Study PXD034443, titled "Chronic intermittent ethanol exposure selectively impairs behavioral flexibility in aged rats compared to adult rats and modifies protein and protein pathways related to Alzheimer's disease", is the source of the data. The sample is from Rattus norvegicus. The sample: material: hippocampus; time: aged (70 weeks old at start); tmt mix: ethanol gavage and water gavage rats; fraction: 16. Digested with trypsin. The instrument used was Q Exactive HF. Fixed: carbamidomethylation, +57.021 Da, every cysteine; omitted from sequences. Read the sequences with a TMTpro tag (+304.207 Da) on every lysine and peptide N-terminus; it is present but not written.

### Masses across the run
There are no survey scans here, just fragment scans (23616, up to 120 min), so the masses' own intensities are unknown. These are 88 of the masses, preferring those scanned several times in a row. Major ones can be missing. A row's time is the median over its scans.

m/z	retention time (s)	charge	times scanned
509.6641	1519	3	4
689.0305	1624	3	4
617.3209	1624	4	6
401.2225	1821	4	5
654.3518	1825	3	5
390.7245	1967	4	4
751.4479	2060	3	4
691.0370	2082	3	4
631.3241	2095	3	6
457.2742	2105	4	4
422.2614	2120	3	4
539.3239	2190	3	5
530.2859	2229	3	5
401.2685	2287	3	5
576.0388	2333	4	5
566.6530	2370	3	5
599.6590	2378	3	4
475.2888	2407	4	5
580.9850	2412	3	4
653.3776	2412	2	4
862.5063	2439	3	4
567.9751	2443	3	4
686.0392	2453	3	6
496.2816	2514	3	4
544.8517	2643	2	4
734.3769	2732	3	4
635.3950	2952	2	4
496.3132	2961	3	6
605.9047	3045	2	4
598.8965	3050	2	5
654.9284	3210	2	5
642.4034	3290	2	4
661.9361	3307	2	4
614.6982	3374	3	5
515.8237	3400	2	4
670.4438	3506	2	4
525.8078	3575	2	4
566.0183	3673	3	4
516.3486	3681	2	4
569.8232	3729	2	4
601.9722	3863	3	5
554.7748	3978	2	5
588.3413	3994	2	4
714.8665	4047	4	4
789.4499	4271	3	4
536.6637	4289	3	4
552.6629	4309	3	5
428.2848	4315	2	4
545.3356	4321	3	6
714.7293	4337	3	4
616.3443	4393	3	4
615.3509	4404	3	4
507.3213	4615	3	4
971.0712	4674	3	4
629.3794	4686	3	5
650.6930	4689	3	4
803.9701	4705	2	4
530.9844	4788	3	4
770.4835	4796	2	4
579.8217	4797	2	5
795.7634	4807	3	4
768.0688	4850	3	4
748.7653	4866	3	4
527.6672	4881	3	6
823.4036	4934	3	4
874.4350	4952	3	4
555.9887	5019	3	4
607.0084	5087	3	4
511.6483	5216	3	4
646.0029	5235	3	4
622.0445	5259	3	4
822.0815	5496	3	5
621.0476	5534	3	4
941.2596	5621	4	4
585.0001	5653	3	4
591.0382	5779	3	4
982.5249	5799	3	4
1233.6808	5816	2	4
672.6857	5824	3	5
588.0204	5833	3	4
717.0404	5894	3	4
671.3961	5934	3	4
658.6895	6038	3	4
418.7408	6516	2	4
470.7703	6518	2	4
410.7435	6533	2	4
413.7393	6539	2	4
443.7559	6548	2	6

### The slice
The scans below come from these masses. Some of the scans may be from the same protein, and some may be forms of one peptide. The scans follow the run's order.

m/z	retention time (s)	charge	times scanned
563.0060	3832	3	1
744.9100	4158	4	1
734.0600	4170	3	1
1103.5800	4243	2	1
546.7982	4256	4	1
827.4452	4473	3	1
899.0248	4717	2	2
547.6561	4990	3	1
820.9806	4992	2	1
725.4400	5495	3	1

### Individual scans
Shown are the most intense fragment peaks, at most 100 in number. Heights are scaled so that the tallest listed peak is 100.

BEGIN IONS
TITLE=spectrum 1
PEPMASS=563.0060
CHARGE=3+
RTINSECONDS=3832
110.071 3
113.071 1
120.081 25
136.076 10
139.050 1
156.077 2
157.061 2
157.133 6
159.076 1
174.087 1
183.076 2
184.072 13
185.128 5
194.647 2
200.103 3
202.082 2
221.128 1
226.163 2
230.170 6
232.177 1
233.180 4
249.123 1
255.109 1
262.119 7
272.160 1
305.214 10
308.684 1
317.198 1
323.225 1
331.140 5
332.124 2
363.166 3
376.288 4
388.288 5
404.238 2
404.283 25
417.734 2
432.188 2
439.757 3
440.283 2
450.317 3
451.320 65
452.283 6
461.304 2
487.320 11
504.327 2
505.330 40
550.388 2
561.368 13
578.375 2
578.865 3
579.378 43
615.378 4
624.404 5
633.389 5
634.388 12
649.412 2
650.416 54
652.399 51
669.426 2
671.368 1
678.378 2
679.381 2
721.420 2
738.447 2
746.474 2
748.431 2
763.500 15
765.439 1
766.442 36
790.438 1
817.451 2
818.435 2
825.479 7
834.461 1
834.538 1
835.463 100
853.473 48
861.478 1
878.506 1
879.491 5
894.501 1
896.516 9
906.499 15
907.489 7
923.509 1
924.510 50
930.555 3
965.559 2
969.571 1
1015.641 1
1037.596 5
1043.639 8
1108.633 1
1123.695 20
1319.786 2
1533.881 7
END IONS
First choice: VTFNSALAQK
Certainty: 99%
Competing matches: none
Source protein: Integral membrane protein 2B (Itm2b, Q5XIE8)
Labelled peaks: 451.320 [y1], 226.163 [y1++], 579.378 [y2], 650.416 [y3], 763.500 [y4], 834.538 [y5], 404.283 [b1], 505.330 [b2], 652.399 [b3], 766.442 [b4], 853.473 [b5], 924.510 [b6], 1037.596 [b7], 1108.633 [b8], 561.368 [y2-H2O], 633.389 [y3-NH3], 317.198 [y3-NH3++], 746.474 [y4-NH3], 452.283 [y6-H2O++], 487.320 [b2-H2O], 634.388 [b3-H2O], 748.431 [b4-H2O], 835.463 [b5-H2O], 906.499 [b6-H2O], 907.489 [b6-NH3], 376.288 [a1], 624.404 [a3], 738.447 [a4], 825.479 [a5], 896.516 [a6], 157.133 [int. AL-CO], 159.076 [int. SA], 174.087 [int. NS-CO], 184.072 [int. NS-H2O], 185.128 [int. AL], 200.103 [int. AQ], 202.082 [int. NS], 221.128 [int. TF-CO], 249.123 [int. TF], 262.119 [int. FN], 272.160 [int. SAL], 363.166 [int. TFN], 120.081 [immonium F], 305.214 [tag ion]

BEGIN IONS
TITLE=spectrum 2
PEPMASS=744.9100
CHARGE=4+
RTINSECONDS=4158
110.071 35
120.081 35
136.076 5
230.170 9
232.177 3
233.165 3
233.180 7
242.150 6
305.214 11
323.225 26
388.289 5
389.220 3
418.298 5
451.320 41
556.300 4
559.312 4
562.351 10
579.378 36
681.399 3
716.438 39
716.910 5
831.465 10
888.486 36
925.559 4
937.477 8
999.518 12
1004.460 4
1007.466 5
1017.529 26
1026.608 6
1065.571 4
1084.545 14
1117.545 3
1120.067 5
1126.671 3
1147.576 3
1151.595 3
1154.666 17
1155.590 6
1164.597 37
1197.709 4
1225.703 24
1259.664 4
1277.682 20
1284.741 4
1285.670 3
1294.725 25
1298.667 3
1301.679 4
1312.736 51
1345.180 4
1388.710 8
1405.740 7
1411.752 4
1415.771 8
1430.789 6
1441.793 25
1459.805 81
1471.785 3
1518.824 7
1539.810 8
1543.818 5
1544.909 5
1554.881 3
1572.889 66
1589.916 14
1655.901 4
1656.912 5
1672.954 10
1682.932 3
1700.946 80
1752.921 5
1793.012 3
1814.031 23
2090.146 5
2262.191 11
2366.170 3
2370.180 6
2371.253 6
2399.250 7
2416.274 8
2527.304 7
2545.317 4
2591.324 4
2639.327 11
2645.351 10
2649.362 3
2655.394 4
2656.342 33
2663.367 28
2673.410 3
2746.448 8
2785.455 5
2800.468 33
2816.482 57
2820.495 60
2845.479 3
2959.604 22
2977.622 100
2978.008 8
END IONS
First choice: unidentified

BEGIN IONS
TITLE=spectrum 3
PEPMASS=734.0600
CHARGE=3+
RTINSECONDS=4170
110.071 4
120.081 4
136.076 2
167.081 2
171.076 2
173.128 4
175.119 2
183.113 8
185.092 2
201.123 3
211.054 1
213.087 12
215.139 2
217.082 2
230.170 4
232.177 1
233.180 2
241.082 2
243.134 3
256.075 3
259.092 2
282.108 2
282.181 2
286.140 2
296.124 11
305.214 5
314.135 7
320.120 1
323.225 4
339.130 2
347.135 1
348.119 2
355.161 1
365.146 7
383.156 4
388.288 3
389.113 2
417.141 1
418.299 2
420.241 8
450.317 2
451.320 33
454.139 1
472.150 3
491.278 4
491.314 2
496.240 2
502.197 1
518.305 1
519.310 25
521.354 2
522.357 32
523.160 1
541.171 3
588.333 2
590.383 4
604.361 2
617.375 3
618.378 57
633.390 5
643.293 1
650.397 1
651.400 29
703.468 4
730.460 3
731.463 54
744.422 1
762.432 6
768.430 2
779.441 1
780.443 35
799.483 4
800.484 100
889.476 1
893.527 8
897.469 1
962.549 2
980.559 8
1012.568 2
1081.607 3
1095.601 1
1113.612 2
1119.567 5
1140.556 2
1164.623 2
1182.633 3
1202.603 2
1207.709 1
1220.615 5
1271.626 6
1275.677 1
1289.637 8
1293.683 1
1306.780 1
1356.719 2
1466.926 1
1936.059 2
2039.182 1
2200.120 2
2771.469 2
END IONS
First choice: DVVICP(+15.99)DTSLEEAK
Certainty: 70%
Competing matches: none
Source protein: Parkinson disease protein 7 homolog (Park7, O88767), if the peptide is right
Labelled peaks: 451.320 [y1], 522.357 [y2], 651.400 [y3], 780.443 [y4], 893.527 [y5], 980.559 [y6], 1081.607 [y7], 420.241 [b1], 519.310 [b2], 618.378 [b3], 731.463 [b4], 1119.567 [b7], 1220.615 [b8], 633.390 [y3-H2O], 762.432 [y4-H2O], 962.549 [y6-H2O], 1202.603 [b8-H2O], 1289.637 [b9-H2O], 491.314 [a2], 590.383 [a3], 703.468 [a4], 173.128 [int. SL-CO], 183.113 [int. SL-H2O], 201.123 [int. SL], 215.139 [int. LE-CO], 217.082 [int. DT], 241.082 [int. EE-H2O], 243.134 [int. LE], 259.092 [int. EE], 389.113 [int. CP(+15.99)D], 502.197 [int. ICP(+15.99)D], 305.214 [tag ion]

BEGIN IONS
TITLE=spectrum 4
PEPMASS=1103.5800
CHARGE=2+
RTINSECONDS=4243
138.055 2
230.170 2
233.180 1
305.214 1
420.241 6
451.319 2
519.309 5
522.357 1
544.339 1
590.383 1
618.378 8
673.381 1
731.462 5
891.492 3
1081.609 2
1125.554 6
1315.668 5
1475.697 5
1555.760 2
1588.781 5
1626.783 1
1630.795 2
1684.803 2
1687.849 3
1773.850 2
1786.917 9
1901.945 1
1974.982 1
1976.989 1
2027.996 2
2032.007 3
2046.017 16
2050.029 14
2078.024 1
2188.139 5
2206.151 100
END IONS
First choice: DVVICPDTSLEEAK with a sodium ion in place of a proton (+21.982 Da) (unlocalised)
Certainty: 90%
Competing matches: none
Source protein: Parkinson disease protein 7 homolog (Park7, O88767)
Labelled peaks: 451.319 [y1], 522.357 [y2], 1081.609 [y7], 1315.668 [y9], 1475.697 [y10], 1588.781 [y11], 1687.849 [y12], 1786.917 [y13], 420.241 [b1], 519.309 [b2], 618.378 [b3], 731.462 [b4], 891.492 [b5], 1125.554 [b7], 1555.760 [b11], 1684.803 [b12], 590.383 [a3], 2206.151 [p], 305.214 [tag ion]

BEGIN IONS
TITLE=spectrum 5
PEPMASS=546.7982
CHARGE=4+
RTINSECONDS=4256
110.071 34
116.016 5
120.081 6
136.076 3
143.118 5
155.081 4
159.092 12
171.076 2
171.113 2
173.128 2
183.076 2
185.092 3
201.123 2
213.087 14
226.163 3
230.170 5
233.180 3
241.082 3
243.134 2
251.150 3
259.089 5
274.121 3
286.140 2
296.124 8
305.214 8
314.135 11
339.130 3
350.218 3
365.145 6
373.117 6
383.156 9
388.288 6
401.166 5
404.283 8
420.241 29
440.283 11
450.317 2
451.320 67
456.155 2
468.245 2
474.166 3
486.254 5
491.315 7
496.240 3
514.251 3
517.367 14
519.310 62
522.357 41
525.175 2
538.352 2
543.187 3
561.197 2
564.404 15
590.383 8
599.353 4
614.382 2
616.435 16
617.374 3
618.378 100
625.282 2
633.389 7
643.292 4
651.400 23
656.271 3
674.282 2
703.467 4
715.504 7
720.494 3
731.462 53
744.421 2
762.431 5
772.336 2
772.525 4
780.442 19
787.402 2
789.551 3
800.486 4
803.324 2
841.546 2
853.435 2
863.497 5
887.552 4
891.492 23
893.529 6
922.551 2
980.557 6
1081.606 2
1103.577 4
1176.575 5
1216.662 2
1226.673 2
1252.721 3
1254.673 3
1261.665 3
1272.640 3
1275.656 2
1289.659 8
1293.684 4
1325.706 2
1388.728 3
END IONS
Relative to scan 4, the neutral mass is about 21.98 Da lighter. Shared peaks include scan 4's b1, b2, b3, b4, b5, y1, y2 and y7. Shifted by that mass: that scan's b7 to 1103.577, y9 to 1293.684.
First choice: DVVICPDTSLEEAK
Certainty: 99%
Competing matches: none
Source protein: Parkinson disease protein 7 homolog (Park7, O88767)
Labelled peaks: 451.320 [y1], 226.163 [y1++], 522.357 [y2], 651.400 [y3], 780.442 [y4], 893.529 [y5], 980.557 [y6], 1081.606 [y7], 1293.684 [y9], 420.241 [b1], 519.310 [b2], 618.378 [b3], 731.462 [b4], 891.492 [b5], 1103.577 [b7], 633.389 [y3-H2O], 762.431 [y4-H2O], 491.315 [a2], 590.383 [a3], 703.467 [a4], 863.497 [a5], 173.128 [int. SL-CO], 185.092 [int. PD-CO], 201.123 [int. SL], 213.087 [int. PD], 243.134 [int. LE], 274.121 [int. IC], 296.124 [int. PDT-H2O], 314.135 [int. PDT], 373.117 [int. CPD], 401.166 [int. PDTS], 474.166 [int. CPDT], 514.251 [int. PDTSL], 643.292 [int. PDTSLE], 305.214 [tag ion]

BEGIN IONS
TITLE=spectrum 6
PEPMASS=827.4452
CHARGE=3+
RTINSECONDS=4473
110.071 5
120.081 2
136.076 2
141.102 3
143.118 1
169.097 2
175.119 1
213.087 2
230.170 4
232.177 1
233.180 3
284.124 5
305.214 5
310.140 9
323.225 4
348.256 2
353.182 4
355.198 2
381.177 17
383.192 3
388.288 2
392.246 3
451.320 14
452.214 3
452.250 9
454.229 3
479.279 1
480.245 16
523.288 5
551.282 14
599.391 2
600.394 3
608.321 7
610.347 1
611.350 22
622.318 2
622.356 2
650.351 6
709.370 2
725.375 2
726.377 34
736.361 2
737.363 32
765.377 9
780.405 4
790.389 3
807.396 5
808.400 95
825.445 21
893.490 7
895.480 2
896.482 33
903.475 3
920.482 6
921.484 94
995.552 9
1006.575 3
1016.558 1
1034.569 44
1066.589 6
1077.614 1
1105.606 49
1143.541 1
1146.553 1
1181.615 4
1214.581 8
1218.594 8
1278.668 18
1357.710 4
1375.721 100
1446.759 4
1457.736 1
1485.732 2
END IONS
First choice: SSEEALIAPPDAVAVDCK
Certainty: 99%
Competing matches: none
Source protein: Integral membrane protein 2B (Itm2b, Q5XIE8)
Labelled peaks: 451.320 [y1], 611.350 [y2], 726.377 [y3], 825.445 [y4], 896.482 [y5], 995.552 [y6], 1066.589 [y7], 1181.615 [y8], 1278.668 [y9], 1375.721 [y10], 1446.759 [y11], 392.246 [b1], 479.279 [b2], 608.321 [b3], 737.363 [b4], 808.400 [b5], 921.484 [b6], 1034.569 [b7], 1105.606 [b8], 1357.710 [y10-H2O], 790.389 [b5-H2O], 903.475 [b6-H2O], 1016.558 [b7-H2O], 709.370 [a4], 780.405 [a5], 893.490 [a6], 1006.575 [a7], 1077.614 [a8], 141.102 [int. AP-CO], 169.097 [int. AP], 213.087 [int. PD], 284.124 [int. PDA], 310.140 [int. PPD], 381.177 [int. APPD], 383.192 [int. PDAV], 454.229 [int. PDAVA], 480.245 [int. PPDAV], 551.282 [int. PPDAVA], 305.214 [tag ion]

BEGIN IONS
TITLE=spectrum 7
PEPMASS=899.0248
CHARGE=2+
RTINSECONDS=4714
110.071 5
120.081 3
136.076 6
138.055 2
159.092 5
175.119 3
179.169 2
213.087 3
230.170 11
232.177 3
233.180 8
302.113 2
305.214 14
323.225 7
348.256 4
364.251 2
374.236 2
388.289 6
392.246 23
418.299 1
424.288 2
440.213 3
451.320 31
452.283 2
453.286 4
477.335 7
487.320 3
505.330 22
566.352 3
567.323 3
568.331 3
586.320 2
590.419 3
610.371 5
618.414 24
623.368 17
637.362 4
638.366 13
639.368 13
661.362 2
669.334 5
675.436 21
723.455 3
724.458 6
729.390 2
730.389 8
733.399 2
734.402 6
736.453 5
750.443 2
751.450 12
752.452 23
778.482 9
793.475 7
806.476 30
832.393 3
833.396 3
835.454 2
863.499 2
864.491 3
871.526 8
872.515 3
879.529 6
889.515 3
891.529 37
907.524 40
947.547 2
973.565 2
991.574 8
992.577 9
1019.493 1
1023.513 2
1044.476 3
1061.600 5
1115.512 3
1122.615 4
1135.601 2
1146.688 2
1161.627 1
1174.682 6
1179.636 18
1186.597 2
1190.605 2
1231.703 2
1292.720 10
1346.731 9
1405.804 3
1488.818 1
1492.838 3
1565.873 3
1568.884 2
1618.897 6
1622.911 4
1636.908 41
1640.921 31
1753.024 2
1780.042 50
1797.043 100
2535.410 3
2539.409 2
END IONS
First choice: SILGMTPGLGDK
Certainty: 99%
Competing matches: none
Source protein: Glutamate dehydrogenase 1, mitochondrial (Glud1, P10860)
Labelled peaks: 451.320 [y1], 566.352 [y2], 623.368 [y3], 736.453 [y4], 793.475 [y5], 991.574 [y7], 1122.615 [y8], 1179.636 [y9], 1292.720 [y10], 1405.804 [y11], 392.246 [b1], 505.330 [b2], 618.414 [b3], 675.436 [b4], 806.476 [b5], 907.524 [b6], 1061.600 [b8], 1174.682 [b9], 1231.703 [b10], 1346.731 [b11], 872.515 [y6-H2O], 973.565 [y7-H2O], 1161.627 [y9-H2O], 487.320 [b2-H2O], 889.515 [b6-H2O], 364.251 [a1], 477.335 [a2], 590.419 [a3], 778.482 [a5], 879.529 [a6], 1146.688 [a9], 1797.043 [p], 440.213 [int. PGLGD], 305.214 [tag ion], 992.577 [y7 isotope]

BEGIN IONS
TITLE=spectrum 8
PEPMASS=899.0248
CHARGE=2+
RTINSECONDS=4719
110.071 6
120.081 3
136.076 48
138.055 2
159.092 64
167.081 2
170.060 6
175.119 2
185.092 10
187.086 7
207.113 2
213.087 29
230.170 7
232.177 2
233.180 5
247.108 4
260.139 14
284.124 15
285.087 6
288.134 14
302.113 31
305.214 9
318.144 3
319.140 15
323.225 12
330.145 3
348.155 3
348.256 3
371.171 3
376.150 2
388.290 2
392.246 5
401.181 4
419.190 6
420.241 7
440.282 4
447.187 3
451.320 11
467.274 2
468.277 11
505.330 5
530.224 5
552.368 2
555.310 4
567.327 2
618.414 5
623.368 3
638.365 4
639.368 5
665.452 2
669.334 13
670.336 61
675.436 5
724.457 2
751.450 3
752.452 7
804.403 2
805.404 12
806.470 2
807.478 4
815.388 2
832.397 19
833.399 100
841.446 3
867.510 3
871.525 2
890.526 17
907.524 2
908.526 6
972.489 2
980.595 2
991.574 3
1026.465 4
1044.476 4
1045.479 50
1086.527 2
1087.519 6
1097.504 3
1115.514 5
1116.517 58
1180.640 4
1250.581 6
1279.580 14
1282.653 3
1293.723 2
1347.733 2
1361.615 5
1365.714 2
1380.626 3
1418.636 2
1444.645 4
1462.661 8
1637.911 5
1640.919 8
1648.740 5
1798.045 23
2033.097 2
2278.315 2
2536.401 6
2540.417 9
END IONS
Same precursor as scan 7 and at about the same time. Shared peaks include that scan's b2, b3, b4, b5, b6, y1, y3 and y7.
First choice: SILGMTPGLGDK
Certainty: 80%
Competing matches: none
Source protein: Glutamate dehydrogenase 1, mitochondrial (Glud1, P10860), if the peptide is right
Labelled peaks: 451.320 [y1], 623.368 [y3], 890.526 [y6], 991.574 [y7], 392.246 [b1], 505.330 [b2], 618.414 [b3], 675.436 [b4], 806.470 [b5], 907.524 [b6], 305.214 [tag ion]

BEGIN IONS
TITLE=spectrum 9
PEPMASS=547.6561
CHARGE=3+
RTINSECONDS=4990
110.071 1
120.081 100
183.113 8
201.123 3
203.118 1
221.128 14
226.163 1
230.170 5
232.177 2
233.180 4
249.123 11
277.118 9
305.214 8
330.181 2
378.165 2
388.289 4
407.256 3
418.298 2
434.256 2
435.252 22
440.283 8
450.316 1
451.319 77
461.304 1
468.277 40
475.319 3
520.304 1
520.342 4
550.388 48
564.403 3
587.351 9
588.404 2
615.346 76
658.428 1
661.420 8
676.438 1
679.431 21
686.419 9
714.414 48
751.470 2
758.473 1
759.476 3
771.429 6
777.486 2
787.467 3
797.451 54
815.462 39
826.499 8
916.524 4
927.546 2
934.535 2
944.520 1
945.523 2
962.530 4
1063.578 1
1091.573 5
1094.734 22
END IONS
First choice: YFVTFEVK
Certainty: 99%
Competing matches: none
Source protein: NADH dehydrogenase [ubiquinone] 1 alpha subcomplex assembly factor 4 (Ndufaf4, Q9NQR8)
Labelled peaks: 451.319 [y1], 226.163 [y1++], 550.388 [y2], 679.431 [y3], 826.499 [y4], 927.546 [y5], 587.351 [y7++], 468.277 [b1], 615.346 [b2], 714.414 [b3], 815.462 [b4], 962.530 [b5], 1091.573 [b6], 661.420 [y3-H2O], 797.451 [b4-H2O], 944.520 [b5-H2O], 440.283 [a1], 686.419 [a3], 787.467 [a4], 934.535 [a5], 1063.578 [a6], 183.113 [int. VT-H2O], 201.123 [int. VT], 221.128 [int. TF-CO], 249.123 [int. TF], 277.118 [int. FE], 378.165 [int. TFE], 120.081 [immonium F], 305.214 [tag ion]

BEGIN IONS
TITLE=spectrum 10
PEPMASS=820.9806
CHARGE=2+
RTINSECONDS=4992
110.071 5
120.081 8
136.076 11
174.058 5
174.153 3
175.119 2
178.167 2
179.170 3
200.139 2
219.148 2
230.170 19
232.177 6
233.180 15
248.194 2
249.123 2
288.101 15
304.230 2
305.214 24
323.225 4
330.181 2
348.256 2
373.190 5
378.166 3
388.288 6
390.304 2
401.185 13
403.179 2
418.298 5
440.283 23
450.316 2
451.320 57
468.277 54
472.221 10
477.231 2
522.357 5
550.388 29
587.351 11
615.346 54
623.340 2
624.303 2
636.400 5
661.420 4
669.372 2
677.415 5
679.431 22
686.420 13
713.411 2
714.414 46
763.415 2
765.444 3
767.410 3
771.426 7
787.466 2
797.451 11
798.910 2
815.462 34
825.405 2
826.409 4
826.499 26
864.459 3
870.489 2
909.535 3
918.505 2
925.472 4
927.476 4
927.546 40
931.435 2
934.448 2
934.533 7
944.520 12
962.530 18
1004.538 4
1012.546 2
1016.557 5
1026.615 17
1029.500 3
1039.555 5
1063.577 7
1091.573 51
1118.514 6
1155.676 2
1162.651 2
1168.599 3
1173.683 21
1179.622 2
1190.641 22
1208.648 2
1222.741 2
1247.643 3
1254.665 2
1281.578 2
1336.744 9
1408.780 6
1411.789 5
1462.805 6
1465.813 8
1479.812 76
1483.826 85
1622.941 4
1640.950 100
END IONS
The same neutral mass as scan 9, in a different charge state and at about the same time. Recurring here: that scan's b5, b6, y1, y2, y3, y4, y5 and y7++.
First choice: YFVTFEVK
Certainty: 99%
Competing matches: none
Source protein: NADH dehydrogenase [ubiquinone] 1 alpha subcomplex assembly factor 4 (Ndufaf4, Q9NQR8)
Labelled peaks: 451.320 [y1], 550.388 [y2], 679.431 [y3], 826.499 [y4], 927.546 [y5], 1026.615 [y6], 1173.683 [y7], 587.351 [y7++], 468.277 [b1], 615.346 [b2], 714.414 [b3], 815.462 [b4], 962.530 [b5], 1091.573 [b6], 1190.641 [b7], 661.420 [y3-H2O], 909.535 [y5-H2O], 1155.676 [y7-H2O], 797.451 [b4-H2O], 944.520 [b5-H2O], 440.283 [a1], 686.420 [a3], 787.466 [a4], 934.533 [a5], 1063.577 [a6], 1162.651 [a7], 1640.950 [p], 249.123 [int. TF], 378.166 [int. TFE], 477.231 [int. VTFE], 120.081 [immonium F], 136.076 [immonium Y], 305.214 [tag ion]

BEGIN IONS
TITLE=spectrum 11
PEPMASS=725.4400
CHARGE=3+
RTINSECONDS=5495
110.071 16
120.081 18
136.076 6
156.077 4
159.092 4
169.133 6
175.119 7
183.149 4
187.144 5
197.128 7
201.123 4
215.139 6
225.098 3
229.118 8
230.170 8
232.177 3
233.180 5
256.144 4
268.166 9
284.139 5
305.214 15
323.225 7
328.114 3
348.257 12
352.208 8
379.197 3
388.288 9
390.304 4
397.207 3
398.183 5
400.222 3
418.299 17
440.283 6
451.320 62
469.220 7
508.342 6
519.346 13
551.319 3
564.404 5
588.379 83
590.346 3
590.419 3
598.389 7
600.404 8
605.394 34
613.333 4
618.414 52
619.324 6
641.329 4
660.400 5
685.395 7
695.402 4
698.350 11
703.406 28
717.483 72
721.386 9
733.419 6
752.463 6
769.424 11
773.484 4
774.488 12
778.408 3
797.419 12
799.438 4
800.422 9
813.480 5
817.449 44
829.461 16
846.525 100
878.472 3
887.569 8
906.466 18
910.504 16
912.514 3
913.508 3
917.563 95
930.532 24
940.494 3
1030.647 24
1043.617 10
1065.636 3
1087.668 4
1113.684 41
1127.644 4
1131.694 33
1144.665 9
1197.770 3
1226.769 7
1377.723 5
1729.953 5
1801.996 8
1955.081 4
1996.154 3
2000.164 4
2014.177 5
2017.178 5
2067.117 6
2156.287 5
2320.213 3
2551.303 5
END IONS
First choice: ITVVEALTLLNN(+0.98)HK
Certainty: 99%
Competing matches: none
Source protein: NADH dehydrogenase [ubiquinone] 1 alpha subcomplex assembly factor 4 (Ndufaf4, Q9NQR8)
Labelled peaks: 451.320 [y1], 588.379 [y2], 703.406 [y3], 352.208 [y3++], 817.449 [y4], 930.532 [y5], 1043.617 [y6], 1144.665 [y7], 418.299 [b1], 519.346 [b2], 618.414 [b3], 717.483 [b4], 846.525 [b5], 917.563 [b6], 1030.647 [b7], 1131.694 [b8], 685.395 [y3-H2O], 799.438 [y4-H2O], 800.422 [y4-NH3], 913.508 [y5-NH3], 1127.644 [y7-NH3], 600.404 [b3-H2O], 1113.684 [b8-H2O], 1226.769 [b9-H2O], 390.304 [a1], 590.419 [a3], 187.144 [int. LT-CO], 197.128 [int. LT-H2O], 201.123 [int. TV], 215.139 [int. LT], 229.118 [int. VE], 110.071 [immonium H], 305.214 [tag ion]

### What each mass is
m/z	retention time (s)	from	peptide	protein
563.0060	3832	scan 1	VTFNSALAQK	Itm2b
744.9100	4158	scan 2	unassigned	-
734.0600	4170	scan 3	DVVICP(+15.99)DTSLEEAK (uncertain)	Park7, if the peptide is right
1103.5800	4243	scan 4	DVVICPDTSLEEAK and a sodium ion in place of a proton (+21.982 Da), position not fixed by the fragments	Park7
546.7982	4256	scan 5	DVVICPDTSLEEAK	Park7
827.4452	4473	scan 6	SSEEALIAPPDAVAVDCK	Itm2b
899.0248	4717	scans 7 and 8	SILGMTPGLGDK	Glud1
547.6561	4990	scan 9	YFVTFEVK	Ndufaf4
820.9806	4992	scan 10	YFVTFEVK	Ndufaf4
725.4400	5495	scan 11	ITVVEALTLLNN(+0.98)HK	Ndufaf4

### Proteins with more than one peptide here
- Scans 1 and 6: 2 peptides of Integral membrane protein 2B (Itm2b, Q5XIE8). These scans cover residues 4-13 and 22-39 of its 266 residues.
- Scans 9, 10 and 11: 2 peptides of NADH dehydrogenase [ubiquinone] 1 alpha subcomplex assembly factor 4 (Ndufaf4, Q9NQR8). These scans cover residues 113-126 and 154-161 of its 174 residues.